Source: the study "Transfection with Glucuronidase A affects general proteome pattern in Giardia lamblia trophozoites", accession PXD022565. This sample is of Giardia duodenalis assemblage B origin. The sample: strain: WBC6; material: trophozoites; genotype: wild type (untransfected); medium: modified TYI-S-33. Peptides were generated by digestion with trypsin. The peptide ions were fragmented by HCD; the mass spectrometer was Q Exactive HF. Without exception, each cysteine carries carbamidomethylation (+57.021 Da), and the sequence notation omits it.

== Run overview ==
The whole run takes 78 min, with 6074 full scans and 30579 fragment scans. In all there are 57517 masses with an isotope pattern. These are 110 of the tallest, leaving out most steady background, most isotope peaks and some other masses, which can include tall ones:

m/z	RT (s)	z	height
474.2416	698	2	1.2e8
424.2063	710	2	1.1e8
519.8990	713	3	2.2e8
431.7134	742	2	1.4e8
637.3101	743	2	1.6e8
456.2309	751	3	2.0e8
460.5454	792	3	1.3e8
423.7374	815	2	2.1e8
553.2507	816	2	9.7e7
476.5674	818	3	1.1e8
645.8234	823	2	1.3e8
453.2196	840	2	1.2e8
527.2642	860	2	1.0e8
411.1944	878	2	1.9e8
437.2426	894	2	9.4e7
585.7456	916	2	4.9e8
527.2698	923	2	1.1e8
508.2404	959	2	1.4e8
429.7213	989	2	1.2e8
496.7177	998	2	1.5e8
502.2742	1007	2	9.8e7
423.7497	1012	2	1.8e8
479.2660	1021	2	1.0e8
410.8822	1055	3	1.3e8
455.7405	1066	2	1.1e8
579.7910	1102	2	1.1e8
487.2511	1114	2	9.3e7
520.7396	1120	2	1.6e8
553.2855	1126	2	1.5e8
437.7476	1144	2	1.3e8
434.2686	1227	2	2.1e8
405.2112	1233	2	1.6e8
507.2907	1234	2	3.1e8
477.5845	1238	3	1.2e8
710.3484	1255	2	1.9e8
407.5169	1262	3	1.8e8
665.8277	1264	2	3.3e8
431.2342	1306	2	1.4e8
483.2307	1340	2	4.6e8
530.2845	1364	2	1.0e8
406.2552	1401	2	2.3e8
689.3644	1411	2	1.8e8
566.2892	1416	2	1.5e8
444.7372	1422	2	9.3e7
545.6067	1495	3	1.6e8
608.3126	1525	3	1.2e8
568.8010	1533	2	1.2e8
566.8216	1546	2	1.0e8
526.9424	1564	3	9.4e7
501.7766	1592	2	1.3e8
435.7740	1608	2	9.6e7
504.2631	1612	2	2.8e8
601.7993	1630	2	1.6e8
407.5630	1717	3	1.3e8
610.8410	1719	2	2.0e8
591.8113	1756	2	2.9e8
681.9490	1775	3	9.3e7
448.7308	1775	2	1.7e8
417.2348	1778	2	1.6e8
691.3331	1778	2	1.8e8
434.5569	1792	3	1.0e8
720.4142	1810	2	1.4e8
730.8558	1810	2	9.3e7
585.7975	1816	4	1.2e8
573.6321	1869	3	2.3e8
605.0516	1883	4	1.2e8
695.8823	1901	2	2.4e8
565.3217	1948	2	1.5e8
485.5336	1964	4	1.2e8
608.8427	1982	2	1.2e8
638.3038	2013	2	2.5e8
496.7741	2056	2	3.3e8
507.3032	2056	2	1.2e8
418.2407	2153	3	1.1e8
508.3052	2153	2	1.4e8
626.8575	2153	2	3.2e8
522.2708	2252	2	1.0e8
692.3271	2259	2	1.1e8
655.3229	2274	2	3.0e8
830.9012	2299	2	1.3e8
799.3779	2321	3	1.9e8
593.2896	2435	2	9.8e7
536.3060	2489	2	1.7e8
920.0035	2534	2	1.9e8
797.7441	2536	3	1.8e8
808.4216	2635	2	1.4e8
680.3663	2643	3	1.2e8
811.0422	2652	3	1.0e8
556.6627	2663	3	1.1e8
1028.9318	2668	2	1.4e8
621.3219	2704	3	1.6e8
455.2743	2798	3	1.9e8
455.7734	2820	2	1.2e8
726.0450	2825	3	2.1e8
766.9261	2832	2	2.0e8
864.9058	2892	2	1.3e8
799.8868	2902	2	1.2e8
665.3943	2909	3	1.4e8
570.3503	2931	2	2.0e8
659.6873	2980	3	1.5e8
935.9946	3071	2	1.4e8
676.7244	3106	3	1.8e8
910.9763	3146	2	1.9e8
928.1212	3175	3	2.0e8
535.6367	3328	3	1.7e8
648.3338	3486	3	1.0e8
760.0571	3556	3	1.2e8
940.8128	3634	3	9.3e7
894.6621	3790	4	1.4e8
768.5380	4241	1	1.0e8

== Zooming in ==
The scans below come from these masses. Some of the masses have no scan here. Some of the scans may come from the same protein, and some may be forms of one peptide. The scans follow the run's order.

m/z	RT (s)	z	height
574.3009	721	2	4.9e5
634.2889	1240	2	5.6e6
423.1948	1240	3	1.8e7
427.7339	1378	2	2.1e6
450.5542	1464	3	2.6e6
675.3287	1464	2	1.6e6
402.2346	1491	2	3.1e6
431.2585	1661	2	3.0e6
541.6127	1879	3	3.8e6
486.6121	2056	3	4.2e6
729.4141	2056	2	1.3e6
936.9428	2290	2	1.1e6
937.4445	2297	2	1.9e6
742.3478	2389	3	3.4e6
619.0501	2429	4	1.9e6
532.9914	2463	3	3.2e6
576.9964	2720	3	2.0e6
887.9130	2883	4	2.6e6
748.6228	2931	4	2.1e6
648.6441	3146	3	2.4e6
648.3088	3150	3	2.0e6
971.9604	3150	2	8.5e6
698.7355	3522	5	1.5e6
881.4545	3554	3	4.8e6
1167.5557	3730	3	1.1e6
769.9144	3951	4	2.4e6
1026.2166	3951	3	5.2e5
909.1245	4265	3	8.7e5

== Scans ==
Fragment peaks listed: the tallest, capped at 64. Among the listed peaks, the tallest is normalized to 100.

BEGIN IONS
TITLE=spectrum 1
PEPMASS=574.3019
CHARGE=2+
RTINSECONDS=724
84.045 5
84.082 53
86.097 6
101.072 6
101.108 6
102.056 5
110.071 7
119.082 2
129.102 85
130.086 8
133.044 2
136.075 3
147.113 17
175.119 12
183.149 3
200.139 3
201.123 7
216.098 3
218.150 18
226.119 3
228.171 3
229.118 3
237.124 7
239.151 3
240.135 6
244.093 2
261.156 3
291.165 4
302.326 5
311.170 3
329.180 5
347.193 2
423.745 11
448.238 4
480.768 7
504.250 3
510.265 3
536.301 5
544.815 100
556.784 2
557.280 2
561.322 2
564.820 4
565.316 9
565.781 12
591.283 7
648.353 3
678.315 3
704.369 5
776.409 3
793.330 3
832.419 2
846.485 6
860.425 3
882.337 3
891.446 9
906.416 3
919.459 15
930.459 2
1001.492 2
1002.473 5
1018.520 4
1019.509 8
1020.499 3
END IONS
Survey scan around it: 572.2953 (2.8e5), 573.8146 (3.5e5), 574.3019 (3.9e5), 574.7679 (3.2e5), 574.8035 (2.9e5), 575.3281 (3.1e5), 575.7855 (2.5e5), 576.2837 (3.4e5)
Best match: KQDQSLTEAK
Est. probability: 0.99
Other contenders: nothing close
Labelled peaks: [(84.045, "imm. E-H2O"), (84.082, "imm. K-NH3"), (86.097, "imm. L/I"), (101.072, "imm. Q"), (101.108, "a1"), (102.056, "imm. E"), (129.102, "y1-H2O"), (130.086, "y1-NH3"), (147.113, "y1"), (200.139, "y2-H2O"), (201.123, "y2-NH3"), (218.150, "y2"), (239.151, "b2-H2O"), (240.135, "b2-NH3"), (329.180, "y3-H2O"), (347.193, "y3"), (448.238, "y4"), (561.322, "y5"), (565.781, "prec-NH3 2+"), (648.353, "y6"), (776.409, "y7"), (891.446, "y8"), (930.459, "b8"), (1001.492, "b9"), (1002.473, "y9-NH3"), (1019.509, "y9")]

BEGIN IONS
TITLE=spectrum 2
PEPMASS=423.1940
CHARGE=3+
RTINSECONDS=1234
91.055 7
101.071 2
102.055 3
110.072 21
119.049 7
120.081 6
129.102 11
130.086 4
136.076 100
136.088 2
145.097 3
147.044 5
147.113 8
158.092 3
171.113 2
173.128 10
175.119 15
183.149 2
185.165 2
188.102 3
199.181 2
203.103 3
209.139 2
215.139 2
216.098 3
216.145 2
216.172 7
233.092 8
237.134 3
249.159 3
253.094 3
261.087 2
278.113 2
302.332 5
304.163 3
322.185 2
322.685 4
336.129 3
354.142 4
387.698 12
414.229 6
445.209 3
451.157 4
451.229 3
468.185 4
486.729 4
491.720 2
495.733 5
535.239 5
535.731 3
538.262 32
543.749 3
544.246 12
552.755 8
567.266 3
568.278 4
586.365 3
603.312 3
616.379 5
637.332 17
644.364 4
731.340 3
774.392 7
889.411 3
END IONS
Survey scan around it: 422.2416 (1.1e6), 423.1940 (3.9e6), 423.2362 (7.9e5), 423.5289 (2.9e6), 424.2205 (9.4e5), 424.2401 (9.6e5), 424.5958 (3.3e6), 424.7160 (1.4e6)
Best match: YNTDHVSFER
Est. probability: 0.99
Other contenders: nothing close
Labelled peaks: [(102.055, "imm. E"), (110.072, "imm. H"), (120.081, "imm. F"), (136.076, "imm. Y"), (158.092, "y1-NH3"), (175.119, "y1"), (188.102, "int NT-CO"), (209.139, "int HV-CO"), (216.098, "int NT"), (237.134, "int HV"), (253.094, "int DH"), (261.087, "b2-NH3"), (278.113, "b2"), (304.163, "y2"), (336.129, "int TDH-H2O"), (354.142, "int TDH"), (387.698, "y6 2+"), (445.209, "y7 2+"), (451.229, "y3"), (468.185, "int NTDH"), (486.729, "y8-H2O 2+"), (495.733, "y8 2+"), (538.262, "y4"), (543.749, "y9-H2O 2+"), (544.246, "y9-NH3 2+"), (552.755, "y9 2+"), (637.332, "y5"), (774.392, "y6"), (889.411, "y7")]

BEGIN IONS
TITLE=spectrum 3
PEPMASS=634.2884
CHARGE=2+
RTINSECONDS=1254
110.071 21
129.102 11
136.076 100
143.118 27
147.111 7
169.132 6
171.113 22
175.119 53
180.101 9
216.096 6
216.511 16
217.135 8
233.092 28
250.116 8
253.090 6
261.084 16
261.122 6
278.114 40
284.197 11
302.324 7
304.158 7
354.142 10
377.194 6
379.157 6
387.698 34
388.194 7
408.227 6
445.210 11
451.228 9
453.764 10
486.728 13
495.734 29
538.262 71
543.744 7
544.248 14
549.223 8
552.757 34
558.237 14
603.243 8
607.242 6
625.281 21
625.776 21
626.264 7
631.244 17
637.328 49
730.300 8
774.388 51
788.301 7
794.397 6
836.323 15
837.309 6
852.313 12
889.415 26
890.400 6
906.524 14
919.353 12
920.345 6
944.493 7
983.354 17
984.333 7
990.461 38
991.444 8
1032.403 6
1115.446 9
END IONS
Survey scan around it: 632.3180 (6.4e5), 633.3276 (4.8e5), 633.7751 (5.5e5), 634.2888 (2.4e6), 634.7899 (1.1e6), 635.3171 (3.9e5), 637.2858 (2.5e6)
The same neutral mass as scan 2, in a different charge state and at about the same time. Recurring here: scan 2's y4, y5, y6, y6 2+, y7, y7 2+, y8 2+ and y9 2+.
Best match: YNTDHVSFER
Est. probability: 0.99
Other contenders: nothing close
Labelled peaks: [(110.071, "imm. H"), (136.076, "imm. Y"), (175.119, "y1"), (216.096, "int NT"), (250.116, "a2"), (253.090, "int DH"), (261.084, "b2-NH3"), (278.114, "b2"), (304.158, "y2"), (354.142, "int TDH"), (379.157, "b3"), (387.698, "y6 2+"), (445.210, "y7 2+"), (451.228, "y3"), (486.728, "y8-H2O 2+"), (495.734, "y8 2+"), (538.262, "y4"), (543.744, "y9-H2O 2+"), (544.248, "y9-NH3 2+"), (552.757, "y9 2+"), (625.281, "prec-H2O 2+"), (625.776, "prec-NH3 2+"), (631.244, "b5"), (637.328, "y5"), (774.388, "y6"), (889.415, "y7"), (990.461, "y8")]

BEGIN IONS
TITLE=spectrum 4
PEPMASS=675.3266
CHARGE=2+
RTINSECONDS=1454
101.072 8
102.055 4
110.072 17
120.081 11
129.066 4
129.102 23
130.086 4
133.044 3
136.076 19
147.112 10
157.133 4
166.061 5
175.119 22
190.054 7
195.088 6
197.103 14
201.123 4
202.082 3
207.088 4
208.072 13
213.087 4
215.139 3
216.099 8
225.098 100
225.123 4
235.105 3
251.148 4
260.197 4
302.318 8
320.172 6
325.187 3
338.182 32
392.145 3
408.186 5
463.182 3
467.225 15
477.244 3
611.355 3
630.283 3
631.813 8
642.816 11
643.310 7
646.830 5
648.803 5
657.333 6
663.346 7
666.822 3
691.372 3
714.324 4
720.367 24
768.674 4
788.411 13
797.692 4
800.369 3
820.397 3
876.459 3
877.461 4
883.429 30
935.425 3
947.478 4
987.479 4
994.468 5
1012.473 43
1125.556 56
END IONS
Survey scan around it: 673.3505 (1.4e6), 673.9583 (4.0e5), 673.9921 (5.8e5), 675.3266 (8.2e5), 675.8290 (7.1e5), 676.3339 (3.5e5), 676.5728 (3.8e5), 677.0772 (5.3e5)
Best match: SHLEYGPVYER
Est. probability: 0.99
Other contenders: nothing close
Labelled peaks: [(102.055, "imm. E"), (110.072, "imm. H"), (136.076, "imm. Y"), (175.119, "y1"), (197.103, "a2"), (207.088, "b2-H2O"), (225.098, "b2"), (251.148, "int HL"), (320.172, "b3-H2O"), (338.182, "b3"), (467.225, "b4"), (630.283, "b5"), (631.813, "y10 2+"), (663.346, "y5"), (720.367, "y6"), (883.429, "b8"), (994.468, "y8-H2O"), (1012.473, "y8"), (1125.556, "y9")]

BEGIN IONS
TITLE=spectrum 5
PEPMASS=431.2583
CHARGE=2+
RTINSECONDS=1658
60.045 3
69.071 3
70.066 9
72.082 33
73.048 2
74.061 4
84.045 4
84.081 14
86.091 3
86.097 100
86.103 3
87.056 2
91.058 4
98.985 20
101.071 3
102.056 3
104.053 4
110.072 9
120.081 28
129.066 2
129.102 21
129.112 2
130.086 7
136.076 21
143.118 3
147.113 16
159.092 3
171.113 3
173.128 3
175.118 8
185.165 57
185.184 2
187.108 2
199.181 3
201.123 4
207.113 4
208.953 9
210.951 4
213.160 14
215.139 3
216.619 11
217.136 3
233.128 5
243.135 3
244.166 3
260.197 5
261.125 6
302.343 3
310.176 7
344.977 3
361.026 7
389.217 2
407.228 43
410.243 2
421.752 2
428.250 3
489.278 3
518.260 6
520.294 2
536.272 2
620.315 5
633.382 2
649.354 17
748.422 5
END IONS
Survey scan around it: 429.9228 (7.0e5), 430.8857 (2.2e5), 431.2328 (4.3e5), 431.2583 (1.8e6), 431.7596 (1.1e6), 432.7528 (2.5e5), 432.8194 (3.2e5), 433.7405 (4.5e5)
Best match: LVIEPYK
Est. probability: 0.99
Other contenders: nothing close
Labelled peaks: [(70.066, "imm. P"), (72.082, "imm. V"), (84.045, "imm. E-H2O"), (84.081, "imm. K-NH3"), (86.097, "imm. L/I"), (102.056, "imm. E"), (129.102, "y1-H2O"), (130.086, "y1-NH3"), (136.076, "imm. Y"), (147.113, "y1"), (185.165, "a2"), (213.160, "b2"), (215.139, "int IE-CO"), (233.128, "int PY-CO"), (243.135, "int IE"), (261.125, "int PY"), (310.176, "y2"), (389.217, "y3-H2O"), (407.228, "y3"), (518.260, "y4-H2O"), (536.272, "y4"), (649.354, "y5"), (748.422, "y6")]

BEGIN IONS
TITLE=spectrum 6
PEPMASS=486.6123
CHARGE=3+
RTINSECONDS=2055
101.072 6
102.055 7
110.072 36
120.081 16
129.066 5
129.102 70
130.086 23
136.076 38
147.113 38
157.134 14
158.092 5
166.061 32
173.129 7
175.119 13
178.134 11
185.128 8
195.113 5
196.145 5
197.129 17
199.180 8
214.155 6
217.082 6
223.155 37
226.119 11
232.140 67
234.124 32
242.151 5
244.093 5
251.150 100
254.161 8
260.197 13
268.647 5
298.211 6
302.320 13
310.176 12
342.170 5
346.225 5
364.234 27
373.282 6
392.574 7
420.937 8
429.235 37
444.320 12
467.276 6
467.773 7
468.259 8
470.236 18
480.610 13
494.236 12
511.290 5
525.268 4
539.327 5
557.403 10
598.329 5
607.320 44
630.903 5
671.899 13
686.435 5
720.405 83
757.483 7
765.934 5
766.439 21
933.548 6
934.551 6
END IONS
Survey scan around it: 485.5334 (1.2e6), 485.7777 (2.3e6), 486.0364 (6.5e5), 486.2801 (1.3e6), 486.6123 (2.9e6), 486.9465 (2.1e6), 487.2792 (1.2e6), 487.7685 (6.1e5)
Best match: QLSDKEAEIALLK
Est. probability: 0.90
Other contenders: nothing close
Labelled peaks: [(101.072, "a1"), (102.055, "imm. E"), (129.102, "y1-H2O"), (130.086, "y1-NH3"), (147.113, "y1"), (214.155, "a2"), (242.151, "b2"), (260.197, "y2"), (342.170, "b6-H2O 2+"), (373.282, "y3"), (444.320, "y4"), (480.610, "prec-H2O 3+"), (557.403, "y5"), (757.483, "y7")]

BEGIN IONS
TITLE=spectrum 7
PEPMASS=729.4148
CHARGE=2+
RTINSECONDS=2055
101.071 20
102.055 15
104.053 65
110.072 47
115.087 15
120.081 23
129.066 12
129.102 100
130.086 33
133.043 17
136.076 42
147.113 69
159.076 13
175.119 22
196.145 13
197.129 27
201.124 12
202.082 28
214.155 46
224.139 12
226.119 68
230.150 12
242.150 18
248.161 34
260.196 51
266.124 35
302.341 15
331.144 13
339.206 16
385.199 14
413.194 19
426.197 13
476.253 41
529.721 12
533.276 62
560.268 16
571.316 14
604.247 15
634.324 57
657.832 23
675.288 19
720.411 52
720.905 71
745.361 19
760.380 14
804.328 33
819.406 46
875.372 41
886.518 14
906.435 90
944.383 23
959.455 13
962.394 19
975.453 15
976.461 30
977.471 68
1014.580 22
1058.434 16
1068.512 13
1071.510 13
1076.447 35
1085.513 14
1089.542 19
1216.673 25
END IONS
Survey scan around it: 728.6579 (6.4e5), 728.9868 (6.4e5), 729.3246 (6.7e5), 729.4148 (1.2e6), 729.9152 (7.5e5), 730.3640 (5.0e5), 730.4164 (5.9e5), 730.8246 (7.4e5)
Same neutral mass as scan 6, in a different charge state and at about the same time. Shared peaks include scan 6's b2, y1 and y2.
Best match: QLSDKEAEIALLK
Est. probability: 0.90
Other contenders: nothing close
Labelled peaks: [(101.071, "a1"), (102.055, "imm. E"), (129.102, "y1-H2O"), (130.086, "y1-NH3"), (147.113, "y1"), (214.155, "a2"), (224.139, "b2-H2O"), (242.150, "b2"), (260.196, "y2"), (426.197, "b4-H2O"), (720.411, "prec-H2O 2+"), (720.905, "prec-NH3 2+"), (886.518, "y8"), (1068.512, "b10-NH3"), (1216.673, "y11")]

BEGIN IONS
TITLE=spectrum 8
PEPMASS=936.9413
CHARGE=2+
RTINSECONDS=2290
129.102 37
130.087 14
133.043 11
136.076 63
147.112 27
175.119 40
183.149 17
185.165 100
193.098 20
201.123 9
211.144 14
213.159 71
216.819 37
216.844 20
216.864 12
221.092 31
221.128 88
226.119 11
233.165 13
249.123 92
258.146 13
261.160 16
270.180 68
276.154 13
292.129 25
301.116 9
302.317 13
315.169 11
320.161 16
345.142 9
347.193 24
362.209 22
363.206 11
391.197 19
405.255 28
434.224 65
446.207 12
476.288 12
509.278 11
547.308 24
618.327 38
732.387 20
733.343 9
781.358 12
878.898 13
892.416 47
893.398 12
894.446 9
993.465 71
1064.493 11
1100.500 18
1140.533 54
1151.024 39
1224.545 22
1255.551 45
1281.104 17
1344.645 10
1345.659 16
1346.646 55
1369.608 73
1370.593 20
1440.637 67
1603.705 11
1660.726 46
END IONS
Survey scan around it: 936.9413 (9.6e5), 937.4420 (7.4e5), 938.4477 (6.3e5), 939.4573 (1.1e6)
Best match: IVGYANDFTCNALSAEK
Est. probability: 0.99
Other contenders: nothing close
Labelled peaks: [(129.102, "y1-H2O"), (130.087, "y1-NH3"), (133.043, "imm. C(cam)"), (136.076, "imm. Y"), (147.112, "y1"), (185.165, "a2"), (193.098, "int GY-CO"), (201.123, "int LS"), (213.159, "b2"), (221.092, "int GY"), (221.128, "int FT-CO"), (249.123, "int FT"), (258.146, "y2-H2O"), (270.180, "b3"), (276.154, "y2"), (292.129, "int GYA"), (301.116, "int AND"), (320.161, "int VGY"), (347.193, "y3"), (391.197, "int VGYA"), (434.224, "y4"), (547.308, "y5"), (618.327, "b6"), (732.387, "y7"), (733.343, "b7"), (892.416, "y8"), (993.465, "y9"), (1140.533, "y10"), (1255.551, "b11"), (1369.608, "y12"), (1440.637, "y13"), (1603.705, "y14"), (1660.726, "y15")]

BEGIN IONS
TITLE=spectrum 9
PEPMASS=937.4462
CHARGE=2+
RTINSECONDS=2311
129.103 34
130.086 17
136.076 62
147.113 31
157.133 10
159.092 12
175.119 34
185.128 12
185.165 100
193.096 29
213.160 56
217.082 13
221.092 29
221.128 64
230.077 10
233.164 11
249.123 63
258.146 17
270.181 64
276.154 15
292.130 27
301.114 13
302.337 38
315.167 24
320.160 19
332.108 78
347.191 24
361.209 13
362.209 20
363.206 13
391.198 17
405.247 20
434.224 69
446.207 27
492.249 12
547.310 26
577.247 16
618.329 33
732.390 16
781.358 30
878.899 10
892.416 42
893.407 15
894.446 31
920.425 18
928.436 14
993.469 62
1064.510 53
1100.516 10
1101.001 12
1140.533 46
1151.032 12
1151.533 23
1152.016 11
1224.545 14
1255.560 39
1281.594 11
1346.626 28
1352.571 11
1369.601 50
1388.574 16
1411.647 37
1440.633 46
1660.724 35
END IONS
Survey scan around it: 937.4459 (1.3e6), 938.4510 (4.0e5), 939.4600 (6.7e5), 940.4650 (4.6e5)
Best match: IVGYANDFTCNALSAEK picked at isotope +1
Est. probability: 0.99
Other contenders: nothing close
Labelled peaks: [(129.103, "y1-H2O"), (130.086, "y1-NH3"), (136.076, "imm. Y"), (147.113, "y1"), (157.133, "int AL-CO"), (185.128, "int AL"), (185.165, "a2"), (193.096, "int GY-CO"), (213.160, "b2"), (221.092, "int GY"), (221.128, "int FT-CO"), (230.077, "int ND"), (249.123, "int FT"), (258.146, "y2-H2O"), (270.181, "b3"), (276.154, "y2"), (292.130, "int GYA"), (301.114, "int AND"), (320.160, "int VGY"), (347.191, "y3"), (391.198, "int VGYA"), (434.224, "y4"), (547.310, "y5"), (618.329, "b6"), (732.390, "y7"), (892.416, "y8"), (928.436, "prec-NH3 2+"), (993.469, "y9"), (1140.533, "y10"), (1352.571, "y12-NH3"), (1369.601, "y12"), (1440.633, "y13"), (1660.724, "y15")]

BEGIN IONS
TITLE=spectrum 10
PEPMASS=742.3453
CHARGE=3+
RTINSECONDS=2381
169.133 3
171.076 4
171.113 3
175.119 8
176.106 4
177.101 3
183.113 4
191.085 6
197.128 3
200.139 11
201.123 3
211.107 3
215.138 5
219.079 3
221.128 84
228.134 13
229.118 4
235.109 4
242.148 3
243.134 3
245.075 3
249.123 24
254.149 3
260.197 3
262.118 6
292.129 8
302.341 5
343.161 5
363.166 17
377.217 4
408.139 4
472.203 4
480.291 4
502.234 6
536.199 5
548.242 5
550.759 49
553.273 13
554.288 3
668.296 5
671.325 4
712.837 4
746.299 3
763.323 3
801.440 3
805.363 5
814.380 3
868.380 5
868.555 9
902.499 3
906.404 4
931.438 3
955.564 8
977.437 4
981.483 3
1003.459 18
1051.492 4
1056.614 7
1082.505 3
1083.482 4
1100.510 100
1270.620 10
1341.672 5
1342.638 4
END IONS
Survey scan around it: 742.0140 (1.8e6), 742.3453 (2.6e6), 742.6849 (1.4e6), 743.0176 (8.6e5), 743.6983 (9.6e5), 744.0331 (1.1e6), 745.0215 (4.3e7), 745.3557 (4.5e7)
Best match: TFNLDEYAGLPPTHDQSYR picked at isotope +1
Est. probability: 0.95
Other contenders: nothing close
Labelled peaks: [(171.113, "int GL"), (175.119, "y1"), (200.139, "int NL-CO"), (201.123, "int LD-CO"), (221.128, "a2"), (228.134, "int NL"), (229.118, "int LD"), (235.109, "int YA"), (242.148, "int AGL"), (245.075, "int DE"), (249.123, "b2"), (262.118, "int FN"), (292.129, "int YAG"), (343.161, "int NLD"), (363.166, "b3"), (408.139, "int DEY"), (472.203, "int NLDE"), (502.234, "y8 2+"), (548.242, "int PPTHD"), (550.759, "y9 2+"), (553.273, "y4"), (668.296, "y5"), (671.325, "y12 2+"), (805.363, "y6"), (906.404, "y7"), (931.438, "y16 2+"), (1003.459, "y8"), (1082.505, "y9-H2O"), (1083.482, "y9-NH3"), (1100.510, "y9"), (1270.620, "y11")]

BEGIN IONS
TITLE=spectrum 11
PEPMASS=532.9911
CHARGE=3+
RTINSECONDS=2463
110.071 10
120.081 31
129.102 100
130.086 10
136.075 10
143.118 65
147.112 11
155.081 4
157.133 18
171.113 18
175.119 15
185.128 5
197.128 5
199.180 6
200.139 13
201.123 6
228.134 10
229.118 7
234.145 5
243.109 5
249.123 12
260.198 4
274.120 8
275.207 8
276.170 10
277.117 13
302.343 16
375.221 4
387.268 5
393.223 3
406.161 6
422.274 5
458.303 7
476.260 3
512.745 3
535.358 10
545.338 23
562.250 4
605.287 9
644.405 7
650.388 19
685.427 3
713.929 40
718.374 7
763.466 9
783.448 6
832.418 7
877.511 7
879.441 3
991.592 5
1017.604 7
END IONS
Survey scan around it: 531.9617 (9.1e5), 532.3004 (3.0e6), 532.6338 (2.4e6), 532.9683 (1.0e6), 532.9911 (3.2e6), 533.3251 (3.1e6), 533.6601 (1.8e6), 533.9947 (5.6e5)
Best match: AVGPVRPYIVSAIVR
Est. probability: 0.99
Other contenders: nothing close
Labelled peaks: [(136.075, "imm. Y"), (143.118, "a2"), (171.113, "b2"), (175.119, "y1"), (200.139, "a3"), (228.134, "b3"), (387.268, "y3"), (458.303, "y4"), (545.338, "y5"), (644.405, "y6"), (685.427, "y12 2+"), (713.929, "y13 2+"), (763.466, "y14 2+"), (1017.604, "y9")]

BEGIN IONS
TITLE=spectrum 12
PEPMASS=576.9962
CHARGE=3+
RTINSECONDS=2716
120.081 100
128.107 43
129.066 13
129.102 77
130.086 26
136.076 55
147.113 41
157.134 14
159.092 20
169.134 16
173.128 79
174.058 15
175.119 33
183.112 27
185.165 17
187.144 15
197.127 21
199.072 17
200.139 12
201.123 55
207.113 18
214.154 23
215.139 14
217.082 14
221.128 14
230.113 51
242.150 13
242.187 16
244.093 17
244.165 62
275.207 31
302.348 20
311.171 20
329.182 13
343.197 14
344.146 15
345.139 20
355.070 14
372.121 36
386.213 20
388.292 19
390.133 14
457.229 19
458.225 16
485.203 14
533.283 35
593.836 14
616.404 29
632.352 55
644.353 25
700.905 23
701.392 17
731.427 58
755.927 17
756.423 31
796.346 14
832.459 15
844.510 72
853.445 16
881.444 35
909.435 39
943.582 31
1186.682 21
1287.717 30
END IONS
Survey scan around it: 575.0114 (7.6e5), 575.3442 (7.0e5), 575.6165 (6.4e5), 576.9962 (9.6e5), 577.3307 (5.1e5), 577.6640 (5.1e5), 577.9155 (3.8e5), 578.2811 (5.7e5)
Best match: VTQLTDQVIDEVLKK
Est. probability: 0.99
Other contenders: nothing close
Labelled peaks: [(129.102, "y1-H2O"), (130.086, "y1-NH3"), (147.113, "y1"), (173.128, "a2"), (183.112, "b2-H2O"), (201.123, "b2"), (275.207, "y2"), (311.171, "b3-H2O"), (329.182, "b3"), (343.197, "int TQL"), (344.146, "int DEV"), (345.139, "int TDQ"), (388.292, "y3"), (457.229, "int VIDE"), (458.225, "int QLTD"), (593.836, "y10 2+"), (616.404, "y5"), (644.353, "y11 2+"), (700.905, "y12 2+"), (731.427, "y6"), (755.927, "y13-H2O 2+"), (756.423, "y13-NH3 2+"), (844.510, "y7"), (943.582, "y8"), (1186.682, "y10"), (1287.717, "y11")]

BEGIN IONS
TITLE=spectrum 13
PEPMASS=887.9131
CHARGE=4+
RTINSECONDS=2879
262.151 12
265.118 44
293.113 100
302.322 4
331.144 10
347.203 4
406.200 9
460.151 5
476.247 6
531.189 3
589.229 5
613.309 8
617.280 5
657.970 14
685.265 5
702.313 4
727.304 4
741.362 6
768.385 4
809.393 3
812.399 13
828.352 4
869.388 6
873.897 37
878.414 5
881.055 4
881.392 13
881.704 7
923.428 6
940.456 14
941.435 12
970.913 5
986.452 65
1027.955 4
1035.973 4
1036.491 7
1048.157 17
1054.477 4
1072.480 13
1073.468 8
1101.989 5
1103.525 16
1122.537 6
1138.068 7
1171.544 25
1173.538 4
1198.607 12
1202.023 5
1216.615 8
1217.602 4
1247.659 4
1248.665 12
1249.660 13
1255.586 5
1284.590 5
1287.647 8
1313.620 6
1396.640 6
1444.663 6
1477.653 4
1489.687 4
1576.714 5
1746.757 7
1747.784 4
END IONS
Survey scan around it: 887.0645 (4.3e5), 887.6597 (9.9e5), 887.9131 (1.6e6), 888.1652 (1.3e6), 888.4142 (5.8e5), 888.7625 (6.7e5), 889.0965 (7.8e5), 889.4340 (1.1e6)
Best match: YEIPEFDTHTLMVPGAPCSDALYQAQHEATR picked at isotope +1
Est. probability: 0.99
Other contenders: nothing close
Labelled peaks: [(265.118, "a2"), (293.113, "b2"), (347.203, "y3"), (406.200, "b3"), (460.151, "int PCSD"), (476.247, "y4"), (531.189, "int PCSDA"), (613.309, "y5"), (617.280, "b10 2+"), (657.970, "y18 3+"), (727.304, "int PEFDTH"), (741.362, "y6"), (812.399, "y7"), (873.897, "y15 2+"), (923.428, "y8-NH3"), (940.456, "y8"), (986.452, "y18 2+"), (1035.973, "y19 2+"), (1048.157, "y28 3+"), (1073.468, "b19 2+"), (1103.525, "y9"), (1198.607, "y10-H2O"), (1216.615, "y10"), (1287.647, "y11"), (1477.653, "b12"), (1489.687, "y13"), (1576.714, "b13"), (1746.757, "y15")]

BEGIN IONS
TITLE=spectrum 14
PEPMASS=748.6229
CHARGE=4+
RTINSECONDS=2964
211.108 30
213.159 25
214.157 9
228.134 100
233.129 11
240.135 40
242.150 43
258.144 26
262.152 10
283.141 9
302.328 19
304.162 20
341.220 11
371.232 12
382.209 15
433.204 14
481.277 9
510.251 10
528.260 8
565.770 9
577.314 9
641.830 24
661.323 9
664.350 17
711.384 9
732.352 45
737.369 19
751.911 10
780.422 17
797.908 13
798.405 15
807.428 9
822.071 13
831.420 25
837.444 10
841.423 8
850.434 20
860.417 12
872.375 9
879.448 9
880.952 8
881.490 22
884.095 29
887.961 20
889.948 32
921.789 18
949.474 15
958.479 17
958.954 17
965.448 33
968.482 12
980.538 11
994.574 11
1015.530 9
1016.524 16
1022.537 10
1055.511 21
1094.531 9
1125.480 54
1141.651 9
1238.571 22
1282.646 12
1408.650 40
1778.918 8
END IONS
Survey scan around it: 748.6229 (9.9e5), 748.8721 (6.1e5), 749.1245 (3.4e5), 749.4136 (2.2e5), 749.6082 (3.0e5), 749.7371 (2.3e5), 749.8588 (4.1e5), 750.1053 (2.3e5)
Best match: VQIADGCAFIHPSPLDTISHVALDEER picked at isotope +1
Est. probability: 0.99
Other contenders: nothing close
Labelled peaks: [(211.108, "b2-NH3"), (214.157, "int QI-CO"), (228.134, "b2"), (242.150, "int QI"), (304.162, "y2"), (341.220, "b3"), (433.204, "y3"), (510.251, "b5-NH3"), (528.260, "y9 2+"), (732.352, "y6"), (797.908, "y14 2+"), (798.405, "y14 2+ isotope"), (822.071, "y22 3+"), (831.420, "y7"), (841.423, "y15 2+"), (860.417, "y23 3+"), (880.952, "y16-H2O 2+"), (884.095, "y24 3+"), (889.948, "y16 2+"), (921.789, "y25 3+"), (949.474, "y17-H2O 2+"), (958.479, "y17 2+"), (968.482, "y8"), (1055.511, "y9")]

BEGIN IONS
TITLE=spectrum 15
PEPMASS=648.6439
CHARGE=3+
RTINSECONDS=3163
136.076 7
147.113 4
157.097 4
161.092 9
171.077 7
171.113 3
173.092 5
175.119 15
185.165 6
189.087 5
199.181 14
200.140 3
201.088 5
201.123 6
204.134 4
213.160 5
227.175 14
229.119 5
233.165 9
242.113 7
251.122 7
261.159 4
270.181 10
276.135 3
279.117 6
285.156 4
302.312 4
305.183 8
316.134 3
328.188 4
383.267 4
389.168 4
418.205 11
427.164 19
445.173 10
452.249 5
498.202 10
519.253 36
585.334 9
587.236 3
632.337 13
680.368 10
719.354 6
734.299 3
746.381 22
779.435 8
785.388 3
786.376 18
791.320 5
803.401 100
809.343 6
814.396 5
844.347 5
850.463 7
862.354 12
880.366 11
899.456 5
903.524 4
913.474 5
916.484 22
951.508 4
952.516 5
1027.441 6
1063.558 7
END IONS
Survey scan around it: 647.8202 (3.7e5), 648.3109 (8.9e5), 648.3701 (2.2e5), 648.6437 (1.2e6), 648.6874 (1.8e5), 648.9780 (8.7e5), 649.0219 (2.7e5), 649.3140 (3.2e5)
Best match: TSAEESFGAFIGNLTNER picked at isotope +1
Est. probability: 0.99
Other contenders: nothing close
Labelled peaks: [(161.092, "a2"), (171.077, "b2-H2O"), (171.113, "int IG"), (173.092, "int AE-CO"), (175.119, "y1"), (189.087, "b2"), (201.088, "int AE"), (233.165, "int FI-CO"), (242.113, "b3-H2O"), (251.122, "y4-H2O 2+"), (261.159, "int FI"), (276.135, "int FGA"), (285.156, "int IGN"), (389.168, "b4"), (418.205, "y3"), (519.253, "y4"), (587.236, "b6-H2O"), (632.337, "y5"), (734.299, "b7-H2O"), (746.381, "y6"), (785.388, "y7-H2O"), (786.376, "y7-NH3"), (791.320, "b8-H2O"), (803.401, "y7"), (862.354, "b9-H2O"), (880.366, "b9"), (899.456, "y8-NH3"), (916.484, "y8"), (1027.441, "b10"), (1063.558, "y9")]

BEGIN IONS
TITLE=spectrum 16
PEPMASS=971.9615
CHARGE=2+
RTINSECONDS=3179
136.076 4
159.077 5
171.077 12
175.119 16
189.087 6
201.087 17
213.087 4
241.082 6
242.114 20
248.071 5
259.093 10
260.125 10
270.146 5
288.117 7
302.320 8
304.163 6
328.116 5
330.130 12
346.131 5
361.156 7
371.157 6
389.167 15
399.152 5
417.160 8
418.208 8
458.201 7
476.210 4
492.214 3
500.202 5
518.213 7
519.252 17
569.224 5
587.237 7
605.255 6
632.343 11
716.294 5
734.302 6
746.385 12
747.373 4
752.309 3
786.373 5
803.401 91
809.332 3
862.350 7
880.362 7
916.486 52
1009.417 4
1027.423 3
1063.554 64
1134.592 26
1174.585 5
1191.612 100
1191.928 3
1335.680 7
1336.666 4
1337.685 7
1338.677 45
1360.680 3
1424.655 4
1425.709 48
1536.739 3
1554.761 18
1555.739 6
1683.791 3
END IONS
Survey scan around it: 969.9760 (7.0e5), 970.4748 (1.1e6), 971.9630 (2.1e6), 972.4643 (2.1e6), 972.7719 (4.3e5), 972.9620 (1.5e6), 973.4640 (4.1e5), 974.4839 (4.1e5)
Best match: TSAEESFGAFIGNLTNER
Est. probability: 0.99
Other contenders: nothing close
Labelled peaks: [(159.077, "int SA"), (171.077, "b2-H2O"), (175.119, "y1"), (189.087, "b2"), (201.087, "int AE"), (241.082, "int EE-H2O"), (242.114, "b3-H2O"), (259.093, "int EE"), (260.125, "b3"), (288.117, "int SAE"), (304.163, "y2"), (330.130, "int AEE"), (371.157, "b4-H2O"), (389.167, "b4"), (417.160, "int SAEE"), (418.208, "y3"), (500.202, "b5-H2O"), (518.213, "b5"), (519.252, "y4"), (587.237, "b6-H2O"), (632.343, "y5"), (734.302, "b7-H2O"), (746.385, "y6"), (752.309, "b7"), (786.373, "y7-NH3"), (803.401, "y7"), (809.332, "b8"), (862.350, "b9-H2O"), (880.362, "b9"), (916.486, "y8"), (1009.417, "b10-H2O"), (1027.423, "b10"), (1063.554, "y9"), (1134.592, "y10"), (1174.585, "y11-NH3"), (1191.612, "y11"), (1338.677, "y12"), (1424.655, "b14"), (1425.709, "y13"), (1536.739, "y14-H2O"), (1554.761, "y14"), (1683.791, "y15")]

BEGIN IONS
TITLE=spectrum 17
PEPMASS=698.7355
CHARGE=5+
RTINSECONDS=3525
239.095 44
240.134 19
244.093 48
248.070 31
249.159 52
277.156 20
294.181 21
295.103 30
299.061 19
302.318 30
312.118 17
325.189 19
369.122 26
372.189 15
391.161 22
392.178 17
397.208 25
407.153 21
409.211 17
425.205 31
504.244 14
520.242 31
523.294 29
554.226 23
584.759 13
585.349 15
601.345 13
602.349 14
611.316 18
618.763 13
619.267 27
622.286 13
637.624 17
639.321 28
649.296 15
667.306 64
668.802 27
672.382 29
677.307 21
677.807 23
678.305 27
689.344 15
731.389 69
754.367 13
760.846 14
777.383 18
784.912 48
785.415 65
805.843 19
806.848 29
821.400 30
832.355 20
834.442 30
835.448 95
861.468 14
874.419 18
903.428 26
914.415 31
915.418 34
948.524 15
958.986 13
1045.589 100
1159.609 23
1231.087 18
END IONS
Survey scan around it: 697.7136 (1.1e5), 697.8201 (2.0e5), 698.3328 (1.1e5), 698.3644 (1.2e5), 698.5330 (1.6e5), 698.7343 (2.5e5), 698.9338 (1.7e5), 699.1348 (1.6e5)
Best match: IYDQFLSCMNDALHAYEEKNPIYAGHLFK picked at isotope +2
Est. probability: 0.95
Other contenders: nothing close
Labelled peaks: [(249.159, "a2"), (277.156, "b2"), (294.181, "y2"), (325.189, "int NPI"), (372.189, "int EKN"), (391.161, "int DQF"), (392.178, "b3"), (407.153, "int YDQ"), (504.244, "int DQFL"), (520.242, "b4"), (523.294, "y9 2+"), (554.226, "int YDQF"), (601.345, "y5"), (602.349, "y5 isotope"), (639.321, "int PIYAGH"), (649.296, "b5-H2O"), (667.306, "b5"), (672.382, "y6"), (777.383, "y20 3+"), (835.448, "y7"), (874.419, "y22 3+"), (903.428, "y23 3+"), (948.524, "y8"), (958.986, "y16 2+"), (1045.589, "y9"), (1159.609, "y10"), (1231.087, "y21 2+")]

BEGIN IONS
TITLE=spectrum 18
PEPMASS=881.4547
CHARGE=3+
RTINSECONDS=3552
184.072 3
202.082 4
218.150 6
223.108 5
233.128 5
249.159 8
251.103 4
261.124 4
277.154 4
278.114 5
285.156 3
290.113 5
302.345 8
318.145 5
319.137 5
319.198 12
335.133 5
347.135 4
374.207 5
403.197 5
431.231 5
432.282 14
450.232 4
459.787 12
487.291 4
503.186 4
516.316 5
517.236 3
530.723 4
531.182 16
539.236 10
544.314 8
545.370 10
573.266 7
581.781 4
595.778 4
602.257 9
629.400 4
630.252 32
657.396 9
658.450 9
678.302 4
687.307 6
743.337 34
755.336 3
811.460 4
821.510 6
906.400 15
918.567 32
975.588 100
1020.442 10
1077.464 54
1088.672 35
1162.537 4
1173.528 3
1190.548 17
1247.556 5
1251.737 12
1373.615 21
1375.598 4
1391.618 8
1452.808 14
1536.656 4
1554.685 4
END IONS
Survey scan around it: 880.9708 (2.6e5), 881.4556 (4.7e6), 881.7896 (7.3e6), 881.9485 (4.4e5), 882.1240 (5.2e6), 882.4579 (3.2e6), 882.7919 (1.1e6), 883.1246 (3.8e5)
Best match: DYDHVIYNGIGGSYLGPYLLLTAK
Est. probability: 0.99
Other contenders: nothing close
Labelled peaks: [(184.072, "int GGS-H2O"), (202.082, "int GGS"), (218.150, "y2"), (233.128, "int PY-CO"), (249.159, "int IY-CO"), (251.103, "a2"), (261.124, "int PY"), (277.154, "int IY"), (278.114, "int YN"), (285.156, "int NGI"), (318.145, "int GPY"), (319.198, "y3"), (335.133, "int YNG"), (374.207, "int PYL"), (431.231, "int YLGP"), (432.282, "y4"), (459.787, "y8 2+"), (487.291, "int PYLL"), (503.186, "a4"), (530.723, "b9-NH3 2+"), (531.182, "b4"), (539.236, "b9 2+"), (545.370, "y5"), (595.778, "b10 2+"), (602.257, "a5"), (630.252, "b5"), (658.450, "y6"), (687.307, "b13-H2O 2+"), (743.337, "b6"), (821.510, "y7"), (906.400, "b7"), (918.567, "y8"), (975.588, "y9"), (1020.442, "b8"), (1077.464, "b9"), (1088.672, "y10"), (1173.528, "b10-NH3"), (1190.548, "b10"), (1251.737, "y11"), (1373.615, "b13-H2O"), (1391.618, "b13"), (1452.808, "y14"), (1554.685, "b14")]

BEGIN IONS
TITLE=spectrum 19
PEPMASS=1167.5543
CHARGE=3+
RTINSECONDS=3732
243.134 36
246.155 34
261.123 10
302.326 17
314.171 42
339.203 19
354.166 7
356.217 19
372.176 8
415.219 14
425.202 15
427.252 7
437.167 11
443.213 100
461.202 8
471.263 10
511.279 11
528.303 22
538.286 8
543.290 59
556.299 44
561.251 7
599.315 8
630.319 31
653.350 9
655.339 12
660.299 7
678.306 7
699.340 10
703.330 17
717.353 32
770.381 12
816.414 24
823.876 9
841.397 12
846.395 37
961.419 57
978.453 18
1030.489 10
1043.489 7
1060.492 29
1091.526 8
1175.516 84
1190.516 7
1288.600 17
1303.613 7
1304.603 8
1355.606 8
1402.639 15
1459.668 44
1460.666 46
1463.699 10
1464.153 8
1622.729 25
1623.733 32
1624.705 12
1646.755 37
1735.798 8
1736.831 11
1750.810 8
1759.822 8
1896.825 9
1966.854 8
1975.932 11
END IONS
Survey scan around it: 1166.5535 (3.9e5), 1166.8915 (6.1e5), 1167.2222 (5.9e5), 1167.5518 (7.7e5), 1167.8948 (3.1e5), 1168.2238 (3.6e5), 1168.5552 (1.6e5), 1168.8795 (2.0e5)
Best match: AVYGTDAINNCVFVTDLPEEAELHADFWFR picked at isotope +1
Est. probability: 0.55
Other contenders: AVYGTDAINN[Deamidated]CVFVTDLPEEAELHADFWFR (confidence 0.15); AVYGTDAIN[Deamidated]NCVFVTDLPEEAELHADFWFR (confidence 0.15)
Deamidation and a 13C precursor both add about 1 Da.
Labelled peaks, assuming the first: [(655.339, "y4"), (660.299, "b7-H2O"), (678.306, "b7"), (823.876, "y13 2+"), (841.397, "y6"), (961.419, "y7-NH3"), (978.453, "y7"), (1091.526, "y8"), (1402.639, "y11-H2O"), (1646.755, "y13"), (1759.822, "y14"), (1975.932, "y16")]

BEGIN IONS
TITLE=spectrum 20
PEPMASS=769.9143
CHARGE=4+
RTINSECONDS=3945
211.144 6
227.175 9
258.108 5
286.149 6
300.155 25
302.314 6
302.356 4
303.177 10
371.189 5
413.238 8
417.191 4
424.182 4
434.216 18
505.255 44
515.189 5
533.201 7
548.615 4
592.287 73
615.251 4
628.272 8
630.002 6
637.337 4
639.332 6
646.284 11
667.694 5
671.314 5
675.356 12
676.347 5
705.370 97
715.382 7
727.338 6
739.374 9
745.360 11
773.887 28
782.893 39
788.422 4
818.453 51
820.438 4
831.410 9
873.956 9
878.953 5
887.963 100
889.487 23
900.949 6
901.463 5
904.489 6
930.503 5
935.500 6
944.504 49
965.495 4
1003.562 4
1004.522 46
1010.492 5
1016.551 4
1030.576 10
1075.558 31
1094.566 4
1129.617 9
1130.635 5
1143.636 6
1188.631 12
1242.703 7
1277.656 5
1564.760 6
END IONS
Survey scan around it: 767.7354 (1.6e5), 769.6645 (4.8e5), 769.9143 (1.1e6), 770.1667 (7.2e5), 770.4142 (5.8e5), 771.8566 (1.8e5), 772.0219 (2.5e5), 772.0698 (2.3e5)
Best match: EATCAIVKPHAVAESPIIIADAIISAMQR picked at isotope +1
Est. probability: 0.99
Other contenders: nothing close
Labelled peaks: [(211.144, "int PI"), (227.175, "int II"), (258.108, "int ADA"), (286.149, "y2-NH3"), (300.155, "int VAE"), (303.177, "y2"), (371.189, "int AVAE"), (413.238, "int IIAD"), (417.191, "y3-NH3"), (434.216, "y3"), (505.255, "y4"), (515.189, "b5-H2O"), (533.201, "b5"), (592.287, "y5"), (628.272, "b6-H2O"), (630.002, "b18 3+"), (639.332, "b12 2+"), (646.284, "b6"), (667.694, "b19 3+"), (705.370, "y6"), (727.338, "b7-H2O"), (739.374, "b14 2+"), (745.360, "b7"), (773.887, "b15-H2O 2+"), (782.893, "b15 2+"), (818.453, "y7"), (831.410, "b16 2+"), (878.953, "b17-H2O 2+"), (887.963, "b17 2+"), (889.487, "y8"), (935.500, "b18-H2O 2+"), (944.504, "b18 2+"), (1004.522, "y9"), (1075.558, "y10"), (1129.617, "b22 2+"), (1188.631, "y11"), (1242.703, "b24 2+"), (1277.656, "b12"), (1564.760, "b15")]

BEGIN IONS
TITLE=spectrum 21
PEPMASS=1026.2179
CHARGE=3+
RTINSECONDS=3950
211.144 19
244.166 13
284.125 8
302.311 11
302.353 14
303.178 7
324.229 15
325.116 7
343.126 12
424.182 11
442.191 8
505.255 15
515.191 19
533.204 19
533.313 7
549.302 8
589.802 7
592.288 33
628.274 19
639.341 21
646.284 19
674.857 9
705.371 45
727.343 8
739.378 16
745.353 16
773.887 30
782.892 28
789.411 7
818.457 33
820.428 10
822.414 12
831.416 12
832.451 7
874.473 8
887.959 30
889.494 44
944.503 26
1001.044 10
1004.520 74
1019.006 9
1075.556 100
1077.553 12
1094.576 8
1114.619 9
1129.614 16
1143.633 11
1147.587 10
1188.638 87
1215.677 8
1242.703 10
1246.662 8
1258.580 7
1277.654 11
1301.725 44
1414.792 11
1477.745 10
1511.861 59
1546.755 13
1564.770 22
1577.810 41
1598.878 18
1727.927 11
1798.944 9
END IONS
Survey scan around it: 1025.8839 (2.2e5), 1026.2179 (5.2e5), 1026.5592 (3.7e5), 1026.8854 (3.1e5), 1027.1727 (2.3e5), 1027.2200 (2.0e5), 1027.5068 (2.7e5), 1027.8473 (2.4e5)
Best match: EATCAIVKPHAVAESPIIIADAIISAMQR picked at isotope +1
Est. probability: 0.99
Other contenders: nothing close
Labelled peaks: [(211.144, "int PI"), (284.125, "b3-H2O"), (303.178, "y2"), (324.229, "int PII"), (505.255, "y4"), (515.191, "b5-H2O"), (533.204, "b5"), (589.802, "b11 2+"), (592.288, "y5"), (628.274, "b6-H2O"), (639.341, "b12 2+"), (646.284, "b6"), (674.857, "b13 2+"), (705.371, "y6"), (727.343, "b7-H2O"), (739.378, "b14 2+"), (745.353, "b7"), (773.887, "b15-H2O 2+"), (782.892, "b15 2+"), (818.457, "y7"), (822.414, "b16-H2O 2+"), (831.416, "b16 2+"), (887.959, "b17 2+"), (889.494, "y8"), (944.503, "b18 2+"), (1001.044, "b19 2+"), (1004.520, "y9"), (1075.556, "y10"), (1188.638, "y11"), (1215.677, "y23 2+"), (1277.654, "b12"), (1301.725, "y12"), (1414.792, "y13"), (1477.745, "b14"), (1511.861, "y14"), (1546.755, "b15-H2O"), (1564.770, "b15"), (1598.878, "y15"), (1727.927, "y16")]

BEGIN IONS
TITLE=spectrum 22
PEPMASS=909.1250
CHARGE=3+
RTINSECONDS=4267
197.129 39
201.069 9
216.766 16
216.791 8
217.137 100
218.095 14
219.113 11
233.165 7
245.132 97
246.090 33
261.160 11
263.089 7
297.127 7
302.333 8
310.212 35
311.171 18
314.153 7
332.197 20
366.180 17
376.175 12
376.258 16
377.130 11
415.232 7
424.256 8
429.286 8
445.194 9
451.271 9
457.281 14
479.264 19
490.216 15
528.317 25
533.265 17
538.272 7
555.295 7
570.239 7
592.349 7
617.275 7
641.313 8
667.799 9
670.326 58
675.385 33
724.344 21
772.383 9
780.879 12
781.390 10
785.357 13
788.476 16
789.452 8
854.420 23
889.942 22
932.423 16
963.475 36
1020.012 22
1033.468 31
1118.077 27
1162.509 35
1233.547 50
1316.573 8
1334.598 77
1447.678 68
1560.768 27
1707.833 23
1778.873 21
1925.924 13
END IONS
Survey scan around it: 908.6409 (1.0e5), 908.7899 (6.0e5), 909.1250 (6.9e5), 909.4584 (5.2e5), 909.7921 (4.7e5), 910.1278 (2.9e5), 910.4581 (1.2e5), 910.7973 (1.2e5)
Best match: LMMNPVLFAFILTAETFDHGSVDR picked at isotope +1
Est. probability: 0.99
Other contenders: nothing close
Labelled peaks: [(197.129, "int PV"), (217.137, "a2"), (218.095, "int MN-CO"), (219.113, "int FA"), (233.165, "int LF-CO"), (245.132, "b2"), (246.090, "int MN"), (261.160, "int LF"), (263.089, "int MM"), (310.212, "int PVL"), (311.171, "int NPV"), (332.197, "int LFA"), (366.180, "int FAF"), (376.175, "b3"), (377.130, "int MMN"), (424.256, "int NPVL"), (457.281, "int PVLF"), (479.264, "int LFAF"), (490.216, "b4"), (528.317, "int PVLFA"), (533.265, "y5"), (570.239, "b5-NH3"), (617.275, "y11 2+"), (667.799, "y12 2+"), (670.326, "y6"), (675.385, "int PVLFAF"), (724.344, "y13 2+"), (772.383, "y14-NH3 2+"), (780.879, "y14 2+"), (785.357, "y7"), (854.420, "y15 2+"), (889.942, "y16 2+"), (932.423, "y8"), (963.475, "y17 2+"), (1020.012, "y18 2+"), (1033.468, "y9"), (1118.077, "y20 2+"), (1162.509, "y10"), (1233.547, "y11"), (1316.573, "y12-H2O"), (1334.598, "y12"), (1447.678, "y13"), (1560.768, "y14"), (1707.833, "y15"), (1778.873, "y16"), (1925.924, "y17")]

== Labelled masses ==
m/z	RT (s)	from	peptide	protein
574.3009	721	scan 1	KQDQSLTEAK	-
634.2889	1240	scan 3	YNTDHVSFER	-
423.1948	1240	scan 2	YNTDHVSFER	-
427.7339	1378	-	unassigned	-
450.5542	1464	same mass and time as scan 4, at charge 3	SHLEYGPVYER	-
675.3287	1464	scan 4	SHLEYGPVYER	-
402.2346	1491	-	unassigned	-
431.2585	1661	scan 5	LVIEPYK	-
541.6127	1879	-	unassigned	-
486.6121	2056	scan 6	QLSDKEAEIALLK	-
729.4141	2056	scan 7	QLSDKEAEIALLK	-
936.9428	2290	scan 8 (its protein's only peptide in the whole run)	IVGYANDFTCNALSAEK	Nucleoside diphosphate kinase (A0A132NQN0) (rests on one peptide)
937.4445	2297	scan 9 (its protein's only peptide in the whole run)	IVGYANDFTCNALSAEK picked at isotope +1	Nucleoside diphosphate kinase (A0A132NQN0) (rests on one peptide)
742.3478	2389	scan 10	TFNLDEYAGLPPTHDQSYR picked at isotope +1	-
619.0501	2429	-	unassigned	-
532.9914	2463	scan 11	AVGPVRPYIVSAIVR	-
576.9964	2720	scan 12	VTQLTDQVIDEVLKK	-
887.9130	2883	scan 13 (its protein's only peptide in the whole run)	YEIPEFDTHTLMVPGAPCSDALYQAQHEATR picked at isotope +1	Serine carboxypeptidase (A0A132NPF5) (rests on one peptide)
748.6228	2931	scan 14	VQIADGCAFIHPSPLDTISHVALDEER picked at isotope +1	-
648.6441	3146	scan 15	TSAEESFGAFIGNLTNER picked at isotope +1	-
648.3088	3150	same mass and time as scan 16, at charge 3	TSAEESFGAFIGNLTNER	-
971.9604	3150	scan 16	TSAEESFGAFIGNLTNER	-
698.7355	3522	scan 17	IYDQFLSCMNDALHAYEEKNPIYAGHLFK picked at isotope +2	-
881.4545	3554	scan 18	DYDHVIYNGIGGSYLGPYLLLTAK	-
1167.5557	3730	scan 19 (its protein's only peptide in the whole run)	AVYGTDAINNCVFVTDLPEEAELHADFWFR picked at isotope +1 (uncertain)	Nucleoside diphosphate kinase (A0A132NQN0) (rests on one peptide)
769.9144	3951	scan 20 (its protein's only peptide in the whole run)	EATCAIVKPHAVAESPIIIADAIISAMQR picked at isotope +1	Nucleoside diphosphate kinase (A0A132NQN0) (rests on one peptide)
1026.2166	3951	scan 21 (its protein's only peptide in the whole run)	EATCAIVKPHAVAESPIIIADAIISAMQR picked at isotope +1	Nucleoside diphosphate kinase (A0A132NQN0) (rests on one peptide)
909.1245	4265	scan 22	LMMNPVLFAFILTAETFDHGSVDR picked at isotope +1	-

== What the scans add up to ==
- Scans 8, 9, 19, 20 and 21: 3 peptides of Nucleoside diphosphate kinase (QR46_3676, A0A132NQN0). These scans cover residues 75-120 and 351-380 of its 388 residues.